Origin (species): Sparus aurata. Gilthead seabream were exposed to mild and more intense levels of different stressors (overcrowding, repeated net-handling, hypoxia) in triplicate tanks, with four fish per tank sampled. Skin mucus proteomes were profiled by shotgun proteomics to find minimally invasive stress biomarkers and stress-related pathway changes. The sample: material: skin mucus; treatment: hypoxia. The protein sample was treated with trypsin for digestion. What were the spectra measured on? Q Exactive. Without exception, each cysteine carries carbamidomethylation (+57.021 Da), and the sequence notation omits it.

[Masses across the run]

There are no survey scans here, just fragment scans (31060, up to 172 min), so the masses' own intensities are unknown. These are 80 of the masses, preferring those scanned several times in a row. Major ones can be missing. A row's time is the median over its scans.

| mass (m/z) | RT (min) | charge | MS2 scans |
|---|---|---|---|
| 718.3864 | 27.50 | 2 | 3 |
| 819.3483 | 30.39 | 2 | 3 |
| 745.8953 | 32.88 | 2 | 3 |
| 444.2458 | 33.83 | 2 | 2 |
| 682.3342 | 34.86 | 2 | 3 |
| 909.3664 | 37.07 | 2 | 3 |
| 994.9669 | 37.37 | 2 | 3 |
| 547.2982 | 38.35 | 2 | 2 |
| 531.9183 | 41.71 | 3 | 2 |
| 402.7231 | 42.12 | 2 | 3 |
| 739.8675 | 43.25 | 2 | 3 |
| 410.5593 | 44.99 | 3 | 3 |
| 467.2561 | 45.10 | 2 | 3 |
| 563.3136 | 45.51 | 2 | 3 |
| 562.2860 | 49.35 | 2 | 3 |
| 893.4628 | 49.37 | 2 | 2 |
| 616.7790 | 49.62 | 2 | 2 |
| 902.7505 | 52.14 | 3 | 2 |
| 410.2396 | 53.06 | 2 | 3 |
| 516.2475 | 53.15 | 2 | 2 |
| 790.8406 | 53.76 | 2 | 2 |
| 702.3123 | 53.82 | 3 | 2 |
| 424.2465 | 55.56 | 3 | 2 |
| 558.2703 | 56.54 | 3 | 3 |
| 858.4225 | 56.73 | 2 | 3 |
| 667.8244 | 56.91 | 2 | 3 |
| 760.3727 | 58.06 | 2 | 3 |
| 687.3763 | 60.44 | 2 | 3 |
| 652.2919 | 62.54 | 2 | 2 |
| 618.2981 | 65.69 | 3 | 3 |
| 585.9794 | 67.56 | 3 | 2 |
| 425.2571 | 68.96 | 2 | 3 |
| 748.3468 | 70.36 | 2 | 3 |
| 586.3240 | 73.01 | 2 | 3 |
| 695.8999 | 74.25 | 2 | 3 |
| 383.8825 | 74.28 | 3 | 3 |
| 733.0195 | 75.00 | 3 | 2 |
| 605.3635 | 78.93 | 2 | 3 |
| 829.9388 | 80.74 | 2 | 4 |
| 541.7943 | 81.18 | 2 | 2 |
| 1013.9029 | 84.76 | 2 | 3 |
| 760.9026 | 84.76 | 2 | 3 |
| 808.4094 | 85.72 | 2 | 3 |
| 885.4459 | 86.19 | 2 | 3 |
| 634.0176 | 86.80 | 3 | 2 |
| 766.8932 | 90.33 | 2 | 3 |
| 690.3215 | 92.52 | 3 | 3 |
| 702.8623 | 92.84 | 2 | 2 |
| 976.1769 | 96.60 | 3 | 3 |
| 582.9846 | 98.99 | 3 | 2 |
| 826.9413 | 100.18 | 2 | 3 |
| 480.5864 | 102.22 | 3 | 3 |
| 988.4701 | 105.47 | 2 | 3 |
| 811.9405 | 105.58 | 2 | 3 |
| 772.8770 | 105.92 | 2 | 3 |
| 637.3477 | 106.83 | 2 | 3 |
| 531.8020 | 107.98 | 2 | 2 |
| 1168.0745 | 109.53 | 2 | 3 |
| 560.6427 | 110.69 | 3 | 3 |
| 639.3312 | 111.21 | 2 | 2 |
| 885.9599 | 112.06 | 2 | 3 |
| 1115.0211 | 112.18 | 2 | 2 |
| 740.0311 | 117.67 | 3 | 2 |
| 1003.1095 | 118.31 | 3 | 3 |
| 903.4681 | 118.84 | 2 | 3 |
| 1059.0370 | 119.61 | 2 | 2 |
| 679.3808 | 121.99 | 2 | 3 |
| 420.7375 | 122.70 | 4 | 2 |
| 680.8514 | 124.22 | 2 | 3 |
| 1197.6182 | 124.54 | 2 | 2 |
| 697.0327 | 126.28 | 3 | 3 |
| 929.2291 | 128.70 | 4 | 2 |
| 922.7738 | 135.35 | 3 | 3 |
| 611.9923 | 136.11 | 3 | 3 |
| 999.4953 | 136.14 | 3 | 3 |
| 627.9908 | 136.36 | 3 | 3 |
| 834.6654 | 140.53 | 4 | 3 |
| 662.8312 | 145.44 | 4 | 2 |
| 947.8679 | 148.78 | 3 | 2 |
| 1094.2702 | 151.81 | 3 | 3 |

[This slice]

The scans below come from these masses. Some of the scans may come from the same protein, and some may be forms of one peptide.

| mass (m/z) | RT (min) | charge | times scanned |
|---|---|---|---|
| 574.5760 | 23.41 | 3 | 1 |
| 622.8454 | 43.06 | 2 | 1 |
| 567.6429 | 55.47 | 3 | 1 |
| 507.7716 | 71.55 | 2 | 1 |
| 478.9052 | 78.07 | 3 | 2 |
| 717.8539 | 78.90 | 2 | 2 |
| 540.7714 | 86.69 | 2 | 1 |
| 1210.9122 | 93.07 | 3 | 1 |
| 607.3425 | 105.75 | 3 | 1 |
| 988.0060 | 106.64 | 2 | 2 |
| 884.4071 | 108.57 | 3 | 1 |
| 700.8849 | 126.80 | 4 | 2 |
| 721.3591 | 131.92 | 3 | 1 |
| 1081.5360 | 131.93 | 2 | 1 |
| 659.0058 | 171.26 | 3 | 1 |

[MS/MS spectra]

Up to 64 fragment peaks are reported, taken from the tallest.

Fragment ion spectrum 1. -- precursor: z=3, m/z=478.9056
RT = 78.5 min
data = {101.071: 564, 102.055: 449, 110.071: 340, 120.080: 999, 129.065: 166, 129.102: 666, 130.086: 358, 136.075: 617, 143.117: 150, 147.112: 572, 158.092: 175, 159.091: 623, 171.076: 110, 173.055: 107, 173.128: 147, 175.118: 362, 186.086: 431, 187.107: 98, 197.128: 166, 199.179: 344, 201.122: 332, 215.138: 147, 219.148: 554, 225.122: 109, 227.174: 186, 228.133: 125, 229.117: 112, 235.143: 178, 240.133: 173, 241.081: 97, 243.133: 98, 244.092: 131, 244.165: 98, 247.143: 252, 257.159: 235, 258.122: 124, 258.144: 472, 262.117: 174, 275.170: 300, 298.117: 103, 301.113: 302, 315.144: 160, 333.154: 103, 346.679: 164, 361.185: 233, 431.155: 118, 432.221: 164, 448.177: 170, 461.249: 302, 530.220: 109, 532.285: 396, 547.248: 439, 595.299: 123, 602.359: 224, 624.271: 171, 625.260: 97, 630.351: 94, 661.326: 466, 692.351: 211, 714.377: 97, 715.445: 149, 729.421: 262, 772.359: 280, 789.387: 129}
Sequence: VFNADVQEAWQK
How sure: near certain
Alternative assignments: nothing close
Fragment matches:
m/z 147.112: y(1)
m/z 275.170: y(2)
m/z 461.249: y(3)
m/z 532.285: y(4)
m/z 661.326: y(5)
m/z 789.387: y(6)
m/z 247.143: b(2)
m/z 361.185: b(3)
m/z 432.221: b(4)
m/z 547.248: b(5)
m/z 129.102: y(1)-H2O
m/z 130.086: y(1)-NH3
m/z 257.159: y(2)-H2O
m/z 258.144: y(2)-NH3
m/z 772.359: y(6)-NH3
m/z 530.220: b(5)-NH3
m/z 219.148: a(2)
m/z 158.092: internal-NA-CO
m/z 186.086: internal-NA
m/z 228.133: internal-VQ
m/z 258.122: internal-AW
m/z 262.117: internal-FN
m/z 301.113: internal-NAD
m/z 315.144: internal-WQ
m/z 333.154: internal-FNA
m/z 101.071: immonium Q
m/z 102.055: immonium E
m/z 120.080: immonium F
m/z 159.091: immonium W

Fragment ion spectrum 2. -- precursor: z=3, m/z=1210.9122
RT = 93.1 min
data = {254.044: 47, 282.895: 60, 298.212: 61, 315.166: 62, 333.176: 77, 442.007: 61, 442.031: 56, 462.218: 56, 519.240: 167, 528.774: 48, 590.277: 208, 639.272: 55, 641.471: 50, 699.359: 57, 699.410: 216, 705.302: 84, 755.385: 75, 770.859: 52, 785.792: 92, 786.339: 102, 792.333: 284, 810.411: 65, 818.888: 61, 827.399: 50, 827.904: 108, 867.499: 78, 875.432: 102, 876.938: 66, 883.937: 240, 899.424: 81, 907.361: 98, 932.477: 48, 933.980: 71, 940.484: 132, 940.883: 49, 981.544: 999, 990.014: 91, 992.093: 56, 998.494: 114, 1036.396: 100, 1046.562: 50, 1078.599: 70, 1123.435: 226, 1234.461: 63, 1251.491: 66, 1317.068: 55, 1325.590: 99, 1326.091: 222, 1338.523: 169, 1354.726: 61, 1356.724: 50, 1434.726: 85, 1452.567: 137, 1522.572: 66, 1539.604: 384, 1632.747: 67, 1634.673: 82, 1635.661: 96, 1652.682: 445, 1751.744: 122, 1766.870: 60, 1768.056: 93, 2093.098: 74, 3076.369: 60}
Sequence: LIAASSRPANPPGSDGQFLVLSNSQSEDSDAGEEGK
How sure: near certain
Alternative assignments: nothing close
Fragment matches:
m/z 333.176: y(3)
m/z 462.218: y(4)
m/z 519.240: y(5)
m/z 590.277: y(6)
m/z 705.302: y(7)
m/z 792.333: y(8)
m/z 907.361: y(9)
m/z 1036.396: y(10)
m/z 1123.435: y(11)
m/z 1251.491: y(12)
m/z 1338.523: y(13)
m/z 1452.567: y(14)
m/z 1539.604: y(15)
m/z 1652.682: y(16)
m/z 1751.744: y(17)
m/z 1325.590: y(26)^2+
m/z 298.212: b(3)
m/z 699.410: b(7)
m/z 867.499: b(9)
m/z 981.544: b(10)
m/z 1078.599: b(11)
m/z 1434.726: b(15)
m/z 810.411: b(17)^2+
m/z 1766.870: b(18)
m/z 883.937: b(18)^2+
m/z 940.484: b(19)^2+
m/z 990.014: b(20)^2+
m/z 1046.562: b(21)^2+
m/z 315.166: y(3)-H2O
m/z 1234.461: y(12)-NH3
m/z 1522.572: y(15)-NH3
m/z 1634.673: y(16)-H2O
m/z 1635.661: y(16)-NH3
m/z 1317.068: y(26)-NH3^2+
m/z 875.432: b(18)-NH3^2+
m/z 1326.091: y(26)^2+ isotope

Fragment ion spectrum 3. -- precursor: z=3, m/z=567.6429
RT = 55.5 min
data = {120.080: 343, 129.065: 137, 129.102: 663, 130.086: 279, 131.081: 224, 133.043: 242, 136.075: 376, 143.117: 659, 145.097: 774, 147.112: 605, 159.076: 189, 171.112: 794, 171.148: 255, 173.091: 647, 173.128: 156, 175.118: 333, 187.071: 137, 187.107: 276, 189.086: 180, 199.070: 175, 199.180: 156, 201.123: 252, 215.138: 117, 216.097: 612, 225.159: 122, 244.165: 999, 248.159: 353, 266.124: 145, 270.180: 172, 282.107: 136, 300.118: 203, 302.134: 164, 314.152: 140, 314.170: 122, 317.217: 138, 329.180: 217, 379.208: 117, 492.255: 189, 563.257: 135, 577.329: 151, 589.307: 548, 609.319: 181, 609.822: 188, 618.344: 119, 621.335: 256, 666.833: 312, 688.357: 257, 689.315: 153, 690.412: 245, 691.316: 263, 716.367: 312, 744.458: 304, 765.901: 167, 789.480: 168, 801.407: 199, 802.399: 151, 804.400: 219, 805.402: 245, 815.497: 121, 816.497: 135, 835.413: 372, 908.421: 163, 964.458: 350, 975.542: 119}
Sequence: VAVVDLDQDKAEAVTK
How sure: near certain
Alternative assignments: nothing close
Fragment matches:
m/z 147.112: y(1)
m/z 248.159: y(2)
m/z 618.344: y(6)
m/z 609.319: y(11)^2+
m/z 666.833: y(12)^2+
m/z 716.367: y(13)^2+
m/z 765.901: y(14)^2+
m/z 171.112: b(2)
m/z 270.180: b(3)
m/z 129.102: y(1)-H2O
m/z 130.086: y(1)-NH3
m/z 201.123: y(4)-NH3^2+
m/z 143.117: a(2)
m/z 314.170: internal-VVD
m/z 329.180: internal-KAE
m/z 609.822: y(11)^2+ isotope

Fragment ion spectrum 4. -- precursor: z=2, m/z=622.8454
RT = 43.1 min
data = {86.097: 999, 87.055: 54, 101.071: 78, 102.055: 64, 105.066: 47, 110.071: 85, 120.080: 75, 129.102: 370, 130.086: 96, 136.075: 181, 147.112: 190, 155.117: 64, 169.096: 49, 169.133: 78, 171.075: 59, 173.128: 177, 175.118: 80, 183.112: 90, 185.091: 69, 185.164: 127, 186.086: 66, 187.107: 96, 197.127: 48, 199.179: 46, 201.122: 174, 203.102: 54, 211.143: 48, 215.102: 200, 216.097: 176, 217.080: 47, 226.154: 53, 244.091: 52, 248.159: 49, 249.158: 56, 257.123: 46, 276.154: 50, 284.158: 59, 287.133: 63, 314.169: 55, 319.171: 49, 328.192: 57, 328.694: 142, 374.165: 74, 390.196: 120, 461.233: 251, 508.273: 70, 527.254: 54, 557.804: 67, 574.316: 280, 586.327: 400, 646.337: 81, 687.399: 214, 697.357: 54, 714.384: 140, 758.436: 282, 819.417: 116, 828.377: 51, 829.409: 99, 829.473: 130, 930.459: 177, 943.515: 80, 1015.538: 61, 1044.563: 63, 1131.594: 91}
Sequence: ISTNAAIIANEK
How sure: near certain
Alternative assignments: nothing close
Fragment matches:
m/z 147.112: y(1)
m/z 276.154: y(2)
m/z 390.196: y(3)
m/z 461.233: y(4)
m/z 574.316: y(5)
m/z 687.399: y(6)
m/z 758.436: y(7)
m/z 829.473: y(8)
m/z 943.515: y(9)
m/z 1044.563: y(10)
m/z 1131.594: y(11)
m/z 201.122: b(2)
m/z 129.102: y(1)-H2O
m/z 130.086: y(1)-NH3
m/z 183.112: b(2)-H2O
m/z 284.158: b(3)-H2O
m/z 173.128: a(2)
m/z 186.086: internal-NA
m/z 216.097: internal-TN
m/z 244.091: internal-NE
m/z 257.123: internal-NAA
m/z 287.133: internal-TNA
m/z 374.165: internal-STNA
m/z 86.097: immonium L/I
m/z 87.055: immonium N
m/z 102.055: immonium E

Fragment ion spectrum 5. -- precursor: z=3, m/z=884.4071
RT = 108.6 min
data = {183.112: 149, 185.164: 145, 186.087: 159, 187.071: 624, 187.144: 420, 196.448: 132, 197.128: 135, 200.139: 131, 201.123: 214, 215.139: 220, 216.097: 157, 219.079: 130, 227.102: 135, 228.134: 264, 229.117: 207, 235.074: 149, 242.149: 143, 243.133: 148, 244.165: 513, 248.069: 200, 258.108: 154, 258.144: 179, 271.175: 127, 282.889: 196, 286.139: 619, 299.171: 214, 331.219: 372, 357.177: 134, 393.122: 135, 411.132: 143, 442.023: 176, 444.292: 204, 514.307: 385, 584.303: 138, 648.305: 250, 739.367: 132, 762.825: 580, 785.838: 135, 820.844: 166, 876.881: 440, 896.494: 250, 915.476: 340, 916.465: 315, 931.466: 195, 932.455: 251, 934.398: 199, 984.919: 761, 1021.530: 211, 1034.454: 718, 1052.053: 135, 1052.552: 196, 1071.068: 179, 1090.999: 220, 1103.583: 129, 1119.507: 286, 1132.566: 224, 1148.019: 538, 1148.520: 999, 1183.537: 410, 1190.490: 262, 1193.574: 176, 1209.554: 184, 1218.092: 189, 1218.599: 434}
Sequence: GEVAGGLVTDLDNCSVMAVDSDDRR
How sure: near certain
Alternative assignments: nothing close
Fragment matches:
m/z 331.219: y(2)
m/z 648.305: y(5)
m/z 762.825: y(13)^2+
m/z 876.881: y(15)^2+
m/z 934.398: y(16)^2+
m/z 984.919: y(17)^2+
m/z 1034.454: y(18)^2+
m/z 1090.999: y(19)^2+
m/z 1119.507: y(20)^2+
m/z 1148.019: y(21)^2+
m/z 1183.537: y(22)^2+
m/z 187.071: b(2)
m/z 286.139: b(3)
m/z 357.177: b(4)
m/z 584.303: b(7)
m/z 258.144: a(3)
m/z 186.087: internal-AGG
m/z 228.134: internal-VAG
m/z 299.171: internal-AGGL
m/z 1148.520: y(21)^2+ isotope

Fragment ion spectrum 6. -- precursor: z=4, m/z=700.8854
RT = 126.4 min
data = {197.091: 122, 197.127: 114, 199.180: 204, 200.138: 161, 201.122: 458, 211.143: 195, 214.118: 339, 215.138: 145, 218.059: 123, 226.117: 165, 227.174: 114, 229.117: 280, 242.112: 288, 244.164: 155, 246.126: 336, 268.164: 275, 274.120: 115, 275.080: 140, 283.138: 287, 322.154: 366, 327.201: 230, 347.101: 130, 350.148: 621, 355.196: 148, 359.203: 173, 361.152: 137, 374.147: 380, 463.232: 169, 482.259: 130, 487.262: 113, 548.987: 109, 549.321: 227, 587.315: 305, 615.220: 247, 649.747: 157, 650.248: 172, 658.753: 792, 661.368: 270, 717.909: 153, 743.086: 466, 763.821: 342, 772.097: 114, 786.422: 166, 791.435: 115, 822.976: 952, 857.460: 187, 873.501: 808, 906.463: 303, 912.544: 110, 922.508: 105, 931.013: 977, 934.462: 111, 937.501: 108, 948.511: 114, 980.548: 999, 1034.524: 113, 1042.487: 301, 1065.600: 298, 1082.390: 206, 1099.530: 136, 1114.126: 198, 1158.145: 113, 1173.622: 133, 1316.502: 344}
Sequence: VNCISPGIVDTPLIHSESLRPLVQR
How sure: near certain
Alternative assignments: nothing close
Fragment matches:
m/z 549.321: y(9)^2+
m/z 661.368: y(11)^2+
m/z 717.909: y(12)^2+
m/z 822.976: y(14)^2+
m/z 548.987: y(14)^3+
m/z 873.501: y(15)^2+
m/z 931.013: y(16)^2+
m/z 980.548: y(17)^2+
m/z 1065.600: y(19)^2+
m/z 1114.126: y(20)^2+
m/z 743.086: y(20)^3+
m/z 772.097: y(21)^3+
m/z 214.118: b(2)
m/z 374.147: b(3)
m/z 922.508: y(16)-NH3^2+
m/z 197.091: b(2)-NH3
m/z 242.112: internal-SPG
m/z 268.164: internal-PGI
m/z 355.196: internal-ISPG
m/z 361.152: internal-CIS
m/z 482.259: internal-PGIVD

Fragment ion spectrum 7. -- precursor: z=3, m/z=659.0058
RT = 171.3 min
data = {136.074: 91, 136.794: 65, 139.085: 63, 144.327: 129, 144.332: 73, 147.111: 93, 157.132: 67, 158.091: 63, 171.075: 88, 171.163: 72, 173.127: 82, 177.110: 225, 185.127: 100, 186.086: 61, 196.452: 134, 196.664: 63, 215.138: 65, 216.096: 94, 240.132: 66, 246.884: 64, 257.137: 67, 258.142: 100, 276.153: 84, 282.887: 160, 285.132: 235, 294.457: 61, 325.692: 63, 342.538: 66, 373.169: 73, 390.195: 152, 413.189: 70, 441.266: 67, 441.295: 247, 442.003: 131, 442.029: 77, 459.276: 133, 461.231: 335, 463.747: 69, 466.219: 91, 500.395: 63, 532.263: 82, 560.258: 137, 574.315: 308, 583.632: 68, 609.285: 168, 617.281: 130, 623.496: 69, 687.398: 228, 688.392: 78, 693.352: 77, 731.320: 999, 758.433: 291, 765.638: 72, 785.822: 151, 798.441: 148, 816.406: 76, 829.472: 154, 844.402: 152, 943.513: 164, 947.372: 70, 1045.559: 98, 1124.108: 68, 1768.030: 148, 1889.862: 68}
Compared with scan 4, the neutral mass is about 730.32 Da heavier. The peaks in common include that scan's y(2), y(3), y(4), y(5), y(6), y(7), y(8) and y(9).
Sequence: HFAGFGNISTNAAIIANEK
How sure: near certain
Alternative assignments: nothing close
Fragment matches:
m/z 147.111: y(1)
m/z 276.153: y(2)
m/z 390.195: y(3)
m/z 461.231: y(4)
m/z 574.315: y(5)
m/z 687.398: y(6)
m/z 758.433: y(7)
m/z 829.472: y(8)
m/z 943.513: y(9)
m/z 285.132: b(2)
m/z 413.189: b(4)
m/z 560.258: b(5)
m/z 617.281: b(6)
m/z 731.320: b(7)
m/z 844.402: b(8)
m/z 466.219: b(9)^2+
m/z 609.285: b(12)^2+
m/z 258.142: y(2)-H2O
m/z 373.169: y(3)-NH3
m/z 463.747: y(9)-NH3^2+
m/z 257.137: a(2)
m/z 532.263: a(5)
m/z 816.406: a(8)
m/z 157.132: internal-AI-CO
m/z 158.091: internal-NA-CO
m/z 185.127: internal-AI
m/z 186.086: internal-NA
m/z 216.096: internal-TN

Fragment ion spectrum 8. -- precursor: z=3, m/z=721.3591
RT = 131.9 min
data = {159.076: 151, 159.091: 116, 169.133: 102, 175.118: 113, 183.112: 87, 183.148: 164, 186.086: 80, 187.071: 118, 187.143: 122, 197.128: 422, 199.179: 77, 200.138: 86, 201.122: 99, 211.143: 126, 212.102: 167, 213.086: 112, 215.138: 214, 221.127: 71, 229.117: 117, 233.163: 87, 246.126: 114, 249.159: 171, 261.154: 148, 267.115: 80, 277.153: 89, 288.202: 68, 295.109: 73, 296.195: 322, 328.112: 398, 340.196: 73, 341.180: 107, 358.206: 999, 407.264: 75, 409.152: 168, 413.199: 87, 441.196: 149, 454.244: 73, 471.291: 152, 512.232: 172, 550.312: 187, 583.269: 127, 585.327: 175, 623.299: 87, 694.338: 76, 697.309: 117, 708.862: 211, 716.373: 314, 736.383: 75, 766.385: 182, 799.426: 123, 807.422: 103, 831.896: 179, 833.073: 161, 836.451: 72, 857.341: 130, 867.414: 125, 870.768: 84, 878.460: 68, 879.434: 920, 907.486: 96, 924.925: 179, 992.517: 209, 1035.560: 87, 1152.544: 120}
Sequence: LTVPDDLAANCIYMNLPNK
How sure: near certain
Alternative assignments: nothing close
Fragment matches:
m/z 261.154: y(2)
m/z 358.206: y(3)
m/z 471.291: y(4)
m/z 585.327: y(5)
m/z 716.373: y(6)
m/z 879.434: y(7)
m/z 992.517: y(8)
m/z 1152.544: y(9)
m/z 924.925: y(16)^2+
m/z 215.138: b(2)
m/z 340.196: y(3)-H2O
m/z 341.180: y(3)-NH3
m/z 197.128: b(2)-H2O
m/z 296.195: b(3)-H2O
m/z 623.299: b(6)-H2O
m/z 736.383: b(7)-H2O
m/z 807.422: b(8)-H2O
m/z 878.460: b(9)-H2O
m/z 187.143: a(2)
m/z 183.112: internal-TV-H2O
m/z 183.148: internal-LP-CO
m/z 186.086: internal-AN
m/z 201.122: internal-TV
m/z 211.143: internal-LP
m/z 212.102: internal-PN
m/z 213.086: internal-PD
m/z 229.117: internal-DL
m/z 249.159: internal-IY-CO
m/z 267.115: internal-YM-CO
m/z 277.153: internal-IY
m/z 295.109: internal-YM
m/z 328.112: internal-PDD
m/z 409.152: internal-YMN
m/z 413.199: internal-TVPD
m/z 441.196: internal-PDDL
m/z 512.232: internal-PDDLA
m/z 583.269: internal-PDDLAA

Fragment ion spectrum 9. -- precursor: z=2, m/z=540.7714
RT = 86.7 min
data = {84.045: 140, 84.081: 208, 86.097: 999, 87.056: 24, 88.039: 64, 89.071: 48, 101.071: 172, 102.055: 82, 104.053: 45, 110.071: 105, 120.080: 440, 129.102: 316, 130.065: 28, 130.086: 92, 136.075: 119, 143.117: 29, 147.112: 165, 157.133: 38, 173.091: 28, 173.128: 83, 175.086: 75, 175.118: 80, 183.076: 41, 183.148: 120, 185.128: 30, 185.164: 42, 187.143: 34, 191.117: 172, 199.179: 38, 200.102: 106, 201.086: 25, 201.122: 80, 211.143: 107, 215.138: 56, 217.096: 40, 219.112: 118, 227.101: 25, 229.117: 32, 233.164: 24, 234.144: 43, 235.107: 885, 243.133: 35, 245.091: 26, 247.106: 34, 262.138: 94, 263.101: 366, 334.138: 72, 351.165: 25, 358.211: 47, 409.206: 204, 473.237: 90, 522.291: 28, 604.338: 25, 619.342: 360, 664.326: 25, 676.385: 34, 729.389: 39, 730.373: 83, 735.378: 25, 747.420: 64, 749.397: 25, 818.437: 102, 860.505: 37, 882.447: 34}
Sequence: DFAQPIFDK
How sure: near certain
Alternative assignments: nothing close
Fragment matches:
m/z 147.112: y(1)
m/z 262.138: y(2)
m/z 409.206: y(3)
m/z 522.291: y(4)
m/z 619.342: y(5)
m/z 818.437: y(7)
m/z 263.101: b(2)
m/z 334.138: b(3)
m/z 129.102: y(1)-H2O
m/z 130.086: y(1)-NH3
m/z 729.389: y(6)-H2O
m/z 730.373: y(6)-NH3
m/z 245.091: b(2)-H2O
m/z 88.039: a(1)
m/z 235.107: a(2)
m/z 183.148: internal-PI-CO
m/z 191.117: internal-FA-CO
m/z 200.102: internal-AQ
m/z 211.143: internal-PI
m/z 219.112: internal-FA
m/z 358.211: internal-PIF
m/z 473.237: internal-PIFD
m/z 84.045: immonium Q-NH3
m/z 84.081: immonium K-NH3
m/z 86.097: immonium L/I
m/z 101.071: immonium Q
m/z 120.080: immonium F

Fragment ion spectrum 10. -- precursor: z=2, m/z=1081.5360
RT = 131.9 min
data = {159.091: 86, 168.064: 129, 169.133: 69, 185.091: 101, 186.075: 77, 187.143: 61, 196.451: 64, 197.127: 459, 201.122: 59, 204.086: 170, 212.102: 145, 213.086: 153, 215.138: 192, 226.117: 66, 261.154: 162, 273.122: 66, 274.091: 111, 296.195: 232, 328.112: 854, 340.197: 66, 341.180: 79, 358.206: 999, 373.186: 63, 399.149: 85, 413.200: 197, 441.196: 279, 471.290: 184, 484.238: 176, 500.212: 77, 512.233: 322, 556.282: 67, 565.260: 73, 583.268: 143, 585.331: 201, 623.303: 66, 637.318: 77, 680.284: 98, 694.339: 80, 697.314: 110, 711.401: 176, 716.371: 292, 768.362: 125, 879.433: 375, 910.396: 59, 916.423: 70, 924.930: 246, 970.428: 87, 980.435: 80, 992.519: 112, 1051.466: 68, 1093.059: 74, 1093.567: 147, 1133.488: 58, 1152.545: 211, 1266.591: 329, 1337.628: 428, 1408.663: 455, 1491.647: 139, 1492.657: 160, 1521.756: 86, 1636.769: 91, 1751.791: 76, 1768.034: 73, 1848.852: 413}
The same neutral mass as scan 8, at another charge and at about the same time. The peaks in common include that scan's y(3), y(4), y(5), y(6), y(7), y(8), y(9) and y(16)^2+.
Sequence: LTVPDDLAANCIYMNLPNK
How sure: near certain
Alternative assignments: nothing close
Fragment matches:
m/z 261.154: y(2)
m/z 358.206: y(3)
m/z 471.290: y(4)
m/z 585.331: y(5)
m/z 716.371: y(6)
m/z 879.433: y(7)
m/z 992.519: y(8)
m/z 1152.545: y(9)
m/z 1266.591: y(10)
m/z 1337.628: y(11)
m/z 1408.663: y(12)
m/z 1521.756: y(13)
m/z 1636.769: y(14)
m/z 1751.791: y(15)
m/z 1848.852: y(16)
m/z 924.930: y(16)^2+
m/z 215.138: b(2)
m/z 340.197: y(3)-H2O
m/z 341.180: y(3)-NH3
m/z 916.423: y(16)-NH3^2+
m/z 197.127: b(2)-H2O
m/z 296.195: b(3)-H2O
m/z 623.303: b(6)-H2O
m/z 187.143: a(2)
m/z 185.091: internal-PD-CO
m/z 201.122: internal-TV
m/z 212.102: internal-PN
m/z 213.086: internal-PD
m/z 328.112: internal-PDD
m/z 413.200: internal-TVPD
m/z 441.196: internal-PDDL
m/z 512.233: internal-PDDLA
m/z 583.268: internal-PDDLAA

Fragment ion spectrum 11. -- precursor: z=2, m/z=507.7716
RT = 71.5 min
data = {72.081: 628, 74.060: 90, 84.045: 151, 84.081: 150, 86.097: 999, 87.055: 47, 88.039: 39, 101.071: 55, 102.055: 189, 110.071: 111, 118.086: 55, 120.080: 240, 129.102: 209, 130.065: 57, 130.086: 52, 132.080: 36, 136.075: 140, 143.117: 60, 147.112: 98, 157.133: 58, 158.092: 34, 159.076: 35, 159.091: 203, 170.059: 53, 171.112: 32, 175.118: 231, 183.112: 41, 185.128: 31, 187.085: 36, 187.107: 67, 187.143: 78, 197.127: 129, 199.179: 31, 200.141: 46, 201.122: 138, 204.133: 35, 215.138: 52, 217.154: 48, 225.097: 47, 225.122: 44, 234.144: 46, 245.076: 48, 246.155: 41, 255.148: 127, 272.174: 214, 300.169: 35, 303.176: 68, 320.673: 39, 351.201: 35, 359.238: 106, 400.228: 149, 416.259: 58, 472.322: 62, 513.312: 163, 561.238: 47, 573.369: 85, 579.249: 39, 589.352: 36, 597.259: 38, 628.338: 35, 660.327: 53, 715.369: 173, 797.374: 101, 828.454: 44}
Sequence: WLSDIPAGR
How sure: near certain
Alternative assignments: nothing close
Fragment matches:
m/z 175.118: y(1)
m/z 303.176: y(3)
m/z 400.228: y(4)
m/z 513.312: y(5)
m/z 628.338: y(6)
m/z 715.369: y(7)
m/z 828.454: y(8)
m/z 300.169: b(2)
m/z 158.092: y(1)-NH3
m/z 272.174: a(2)
m/z 86.097: immonium L/I
m/z 88.039: immonium D
m/z 159.091: immonium W

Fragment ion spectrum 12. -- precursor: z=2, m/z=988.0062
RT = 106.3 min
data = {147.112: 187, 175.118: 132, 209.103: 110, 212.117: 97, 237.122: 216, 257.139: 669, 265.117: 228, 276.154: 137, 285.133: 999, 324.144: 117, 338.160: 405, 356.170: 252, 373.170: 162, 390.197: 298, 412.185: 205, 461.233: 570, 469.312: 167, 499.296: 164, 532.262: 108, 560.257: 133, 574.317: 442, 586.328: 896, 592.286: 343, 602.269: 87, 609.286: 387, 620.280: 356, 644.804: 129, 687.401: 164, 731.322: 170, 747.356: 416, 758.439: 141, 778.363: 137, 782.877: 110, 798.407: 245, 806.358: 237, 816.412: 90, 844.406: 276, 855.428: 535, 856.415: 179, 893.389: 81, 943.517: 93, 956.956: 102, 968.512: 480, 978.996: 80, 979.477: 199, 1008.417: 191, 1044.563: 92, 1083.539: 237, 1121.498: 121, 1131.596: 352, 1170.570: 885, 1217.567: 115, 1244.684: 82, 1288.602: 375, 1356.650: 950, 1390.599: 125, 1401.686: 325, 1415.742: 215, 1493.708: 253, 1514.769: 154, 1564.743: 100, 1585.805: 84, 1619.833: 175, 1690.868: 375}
The same neutral mass as scan 7, at another charge, but 65 min earlier. Recurring here: that scan's y(1), y(2), y(3), y(4), y(5), y(6), y(7) and y(9).
Sequence: HFAGFGNISTNAAIIANEK
How sure: near certain
Alternative assignments: nothing close
Fragment matches:
m/z 147.112: y(1)
m/z 276.154: y(2)
m/z 390.197: y(3)
m/z 461.233: y(4)
m/z 574.317: y(5)
m/z 687.401: y(6)
m/z 758.439: y(7)
m/z 943.517: y(9)
m/z 1044.563: y(10)
m/z 1131.596: y(11)
m/z 1244.684: y(12)
m/z 1415.742: y(14)
m/z 1619.833: y(16)
m/z 1690.868: y(17)
m/z 285.133: b(2)
m/z 356.170: b(3)
m/z 560.257: b(5)
m/z 731.322: b(7)
m/z 844.406: b(8)
m/z 1217.567: b(12)
m/z 609.286: b(12)^2+
m/z 1288.602: b(13)
m/z 644.804: b(13)^2+
m/z 1401.686: b(14)
m/z 1514.769: b(15)
m/z 1585.805: b(16)
m/z 373.170: y(3)-NH3
m/z 338.160: b(3)-H2O
m/z 257.139: a(2)
m/z 532.262: a(5)
m/z 816.412: a(8)
m/z 978.996: precursor-H2O^2+
Another precursor seems to contribute: TYFAHWSDLGPDSPQVR, charge 2, m/z 988.47; its peaks: y(1) 175.118, b(2) 265.117, b(3) 412.185, y(4) 499.296, y(5) 586.328, b(5) 620.280, y(7) 798.407, b(6) 806.358, y(8) 855.428, b(7) 893.389, y(9) 968.512, b(8) 1008.417, y(10) 1083.539, b(9) 1121.498, y(11) 1170.570, y(12) 1356.650, b(12) 1390.599, y(13) 1493.708, y(14) 1564.743

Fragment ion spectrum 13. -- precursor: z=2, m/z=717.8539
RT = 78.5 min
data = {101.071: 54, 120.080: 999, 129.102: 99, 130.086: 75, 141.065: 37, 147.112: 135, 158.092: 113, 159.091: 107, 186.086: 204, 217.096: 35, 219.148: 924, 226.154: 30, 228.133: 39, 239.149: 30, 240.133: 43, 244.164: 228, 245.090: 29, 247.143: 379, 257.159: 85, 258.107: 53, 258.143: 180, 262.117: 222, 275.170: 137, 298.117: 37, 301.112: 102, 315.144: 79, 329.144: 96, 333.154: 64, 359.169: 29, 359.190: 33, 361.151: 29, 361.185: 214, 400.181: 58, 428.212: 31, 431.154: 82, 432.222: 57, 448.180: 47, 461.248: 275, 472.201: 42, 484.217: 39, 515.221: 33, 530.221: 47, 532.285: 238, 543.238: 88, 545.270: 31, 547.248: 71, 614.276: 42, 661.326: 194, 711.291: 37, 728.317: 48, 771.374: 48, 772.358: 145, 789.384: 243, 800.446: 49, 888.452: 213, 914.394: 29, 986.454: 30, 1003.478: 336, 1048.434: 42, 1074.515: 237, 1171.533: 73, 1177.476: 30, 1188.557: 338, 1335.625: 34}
Same neutral mass as scan 1, in a different charge state and at about the same time. Recurring here: scan 1's b(4), b(5), y(1), y(2), y(3), y(4), y(5) and y(6).
Sequence: VFNADVQEAWQK
How sure: near certain
Alternative assignments: nothing close
Fragment matches:
m/z 147.112: y(1)
m/z 275.170: y(2)
m/z 461.248: y(3)
m/z 532.285: y(4)
m/z 661.326: y(5)
m/z 789.384: y(6)
m/z 888.452: y(7)
m/z 1003.478: y(8)
m/z 1074.515: y(9)
m/z 1188.557: y(10)
m/z 1335.625: y(11)
m/z 247.143: b(2)
m/z 361.185: b(3)
m/z 432.222: b(4)
m/z 547.248: b(5)
m/z 129.102: y(1)-H2O
m/z 130.086: y(1)-NH3
m/z 257.159: y(2)-H2O
m/z 258.143: y(2)-NH3
m/z 771.374: y(6)-H2O
m/z 772.358: y(6)-NH3
m/z 986.454: y(8)-NH3
m/z 1171.533: y(10)-NH3
m/z 530.221: b(5)-NH3
m/z 219.148: a(2)
m/z 158.092: internal-NA-CO
m/z 186.086: internal-NA
m/z 228.133: internal-VQ
m/z 258.107: internal-QE
m/z 262.117: internal-FN
m/z 301.112: internal-NAD
m/z 315.144: internal-WQ
m/z 329.144: internal-QEA
m/z 333.154: internal-FNA
m/z 400.181: internal-NADV
m/z 428.212: internal-VQEA
m/z 448.180: internal-FNAD
m/z 472.201: internal-DVQE
m/z 515.221: internal-QEAW
m/z 101.071: immonium Q
m/z 120.080: immonium F
m/z 159.091: immonium W

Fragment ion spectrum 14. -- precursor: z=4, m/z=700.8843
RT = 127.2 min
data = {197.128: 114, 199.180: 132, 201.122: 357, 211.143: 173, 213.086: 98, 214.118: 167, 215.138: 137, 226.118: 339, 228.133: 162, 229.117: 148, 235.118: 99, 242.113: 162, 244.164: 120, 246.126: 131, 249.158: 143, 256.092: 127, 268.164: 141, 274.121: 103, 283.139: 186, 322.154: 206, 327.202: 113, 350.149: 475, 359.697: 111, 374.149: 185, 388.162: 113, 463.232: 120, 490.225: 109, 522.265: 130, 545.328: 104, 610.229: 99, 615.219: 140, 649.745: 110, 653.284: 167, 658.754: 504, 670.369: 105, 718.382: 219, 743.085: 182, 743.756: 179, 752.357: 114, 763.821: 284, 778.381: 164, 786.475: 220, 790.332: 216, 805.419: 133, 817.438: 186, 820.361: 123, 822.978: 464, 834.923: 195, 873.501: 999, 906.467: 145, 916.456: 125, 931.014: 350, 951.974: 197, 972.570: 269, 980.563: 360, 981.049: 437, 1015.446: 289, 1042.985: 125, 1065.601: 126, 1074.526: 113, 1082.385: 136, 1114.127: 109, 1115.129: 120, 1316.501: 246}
The same precursor as scan 6. Shared peaks include scan 6's b(2), b(3), y(14)^2+, y(15)^2+, y(16)^2+, y(19)^2+, y(20)^2+ and y(20)^3+.
Sequence: VNCISPGIVDTPLIHSESLRPLVQR
How sure: very likely
Alternative assignments: nothing close
Fragment matches:
m/z 822.978: y(14)^2+
m/z 873.501: y(15)^2+
m/z 931.014: y(16)^2+
m/z 1065.601: y(19)^2+
m/z 1114.127: y(20)^2+
m/z 743.085: y(20)^3+
m/z 214.118: b(2)
m/z 374.149: b(3)
m/z 242.113: internal-SPG
m/z 268.164: internal-PGI
Another precursor seems to contribute: VQCSLSDPQLVSGALIDVAK, charge 3, m/z 700.71; its peaks: b(2) 228.133, b(3) 388.162, y(5) 545.328, b(7) 790.332, y(10) 972.570, b(9) 1015.446

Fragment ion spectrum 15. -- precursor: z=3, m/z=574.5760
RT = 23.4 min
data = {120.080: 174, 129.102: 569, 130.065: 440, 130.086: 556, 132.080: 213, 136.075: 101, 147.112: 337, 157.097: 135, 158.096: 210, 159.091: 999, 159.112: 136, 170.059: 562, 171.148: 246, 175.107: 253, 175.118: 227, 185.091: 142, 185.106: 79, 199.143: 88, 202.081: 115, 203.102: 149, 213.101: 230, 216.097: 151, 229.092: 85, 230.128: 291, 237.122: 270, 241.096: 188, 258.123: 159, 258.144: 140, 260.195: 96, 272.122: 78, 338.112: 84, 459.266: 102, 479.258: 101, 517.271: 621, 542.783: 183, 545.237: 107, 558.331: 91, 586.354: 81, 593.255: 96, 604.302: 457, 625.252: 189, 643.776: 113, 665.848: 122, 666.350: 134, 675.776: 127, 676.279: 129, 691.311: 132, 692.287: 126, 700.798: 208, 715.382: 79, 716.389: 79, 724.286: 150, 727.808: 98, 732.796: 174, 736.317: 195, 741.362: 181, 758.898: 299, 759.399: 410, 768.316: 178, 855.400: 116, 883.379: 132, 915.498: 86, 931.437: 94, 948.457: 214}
Sequence: WANTCSM[+15.9949]NHSPASSR
How sure: near certain
Alternative assignments: nothing close
Fragment matches:
m/z 175.118: y(1)
m/z 517.271: y(5)
m/z 604.302: y(6)
m/z 741.362: y(7)
m/z 855.400: y(8)
m/z 545.237: y(10)^2+
m/z 625.252: y(11)^2+
m/z 675.776: y(12)^2+
m/z 732.796: y(13)^2+
m/z 768.316: y(14)^2+
m/z 258.123: b(2)
m/z 593.255: y(11)-CH4SO^2+
m/z 643.776: y(12)-CH4SO^2+
m/z 700.798: y(13)-CH4SO^2+
m/z 724.286: y(13)-NH3^2+
m/z 736.317: y(14)-CH4SO^2+
m/z 230.128: a(2)
m/z 159.091: immonium W
m/z 676.279: y(12)^2+ isotope

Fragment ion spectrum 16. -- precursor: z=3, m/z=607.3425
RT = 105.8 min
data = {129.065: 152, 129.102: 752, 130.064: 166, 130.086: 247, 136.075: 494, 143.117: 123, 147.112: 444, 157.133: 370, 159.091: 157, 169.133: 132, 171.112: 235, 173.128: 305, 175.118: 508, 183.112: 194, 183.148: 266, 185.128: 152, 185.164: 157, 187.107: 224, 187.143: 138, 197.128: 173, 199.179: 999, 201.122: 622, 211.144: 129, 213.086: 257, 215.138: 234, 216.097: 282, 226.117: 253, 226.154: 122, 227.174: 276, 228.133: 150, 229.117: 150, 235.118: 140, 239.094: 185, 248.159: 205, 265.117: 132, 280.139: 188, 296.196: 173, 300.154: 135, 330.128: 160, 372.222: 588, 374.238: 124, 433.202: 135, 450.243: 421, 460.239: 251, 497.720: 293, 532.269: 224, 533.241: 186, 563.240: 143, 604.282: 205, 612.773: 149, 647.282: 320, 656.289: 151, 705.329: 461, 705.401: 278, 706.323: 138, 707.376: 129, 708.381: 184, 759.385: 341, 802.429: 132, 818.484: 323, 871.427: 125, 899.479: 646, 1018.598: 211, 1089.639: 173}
Sequence: IINTASMASLIVPHPQK
How sure: very likely
Alternative assignments: nothing close
Fragment matches:
m/z 147.112: y(1)
m/z 372.222: y(3)
m/z 705.401: y(6)
m/z 818.484: y(7)
m/z 1018.598: y(9)
m/z 1089.639: y(10)
m/z 227.174: b(2)
m/z 129.102: y(1)-H2O
m/z 130.086: y(1)-NH3
m/z 871.427: b(9)-H2O
m/z 199.179: a(2)

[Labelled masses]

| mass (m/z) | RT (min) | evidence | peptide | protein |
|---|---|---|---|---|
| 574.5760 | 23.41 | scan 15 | WANTCSM[+15.9949]NHSPASSR | a variant or close relative of CRISP3 |
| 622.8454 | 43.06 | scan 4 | ISTNAAIIANEK | HBE1 |
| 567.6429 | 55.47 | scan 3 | VAVVDLDQDKAEAVTK | D-arabinitol 2-dehydrogenase [ribulose-forming] (A0A671XCN7) |
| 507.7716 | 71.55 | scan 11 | WLSDIPAGR | D-arabinitol 2-dehydrogenase [ribulose-forming] (A0A671XCN7) |
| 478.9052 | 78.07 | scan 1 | VFNADVQEAWQK | a variant or close relative of HBE1 |
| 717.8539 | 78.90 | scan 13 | VFNADVQEAWQK | a variant or close relative of HBE1 |
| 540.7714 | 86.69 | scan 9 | DFAQPIFDK | D-arabinitol 2-dehydrogenase [ribulose-forming] (A0A671XCN7) |
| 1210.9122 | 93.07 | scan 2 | LIAASSRPANPPGSDGQFLVLSNSQSEDSDAGEEGK | APPL1 |
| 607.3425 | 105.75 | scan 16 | IINTASMASLIVPHPQK | D-arabinitol 2-dehydrogenase [ribulose-forming] (A0A671XCN7) |
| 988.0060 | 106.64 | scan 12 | HFAGFGNISTNAAIIANEK | HBE1 |
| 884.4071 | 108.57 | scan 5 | GEVAGGLVTDLDNCSVMAVDSDDRR | APPL1 |
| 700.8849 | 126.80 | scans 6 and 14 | VNCISPGIVDTPLIHSESLRPLVQR | D-arabinitol 2-dehydrogenase [ribulose-forming] (A0A671XCN7) |
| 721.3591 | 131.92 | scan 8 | LTVPDDLAANCIYMNLPNK | DDAH1 |
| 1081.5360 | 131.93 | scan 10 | LTVPDDLAANCIYMNLPNK | DDAH1 |
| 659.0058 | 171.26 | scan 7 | HFAGFGNISTNAAIIANEK | HBE1 |

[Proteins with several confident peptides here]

- Scans 1, 4, 7, 12 and 13: 3 peptides of Ba1 globin, like (HBE1, A0A671UR14) or of its close relatives.
- Scans 2 and 5: 2 peptides of DCC-interacting protein 13-alpha (APPL1, A0A671X9V0). These scans cover residues 316-340 and 666-701 of its 708 residues.
- Scans 3, 6, 9, 11, 14 and 16: 5 peptides of D-arabinitol 2-dehydrogenase [ribulose-forming] (zgc:113054, A0A671XCN7). These scans cover residues 150-158, 333-348, 437-453 and 482-515 of its 551 residues.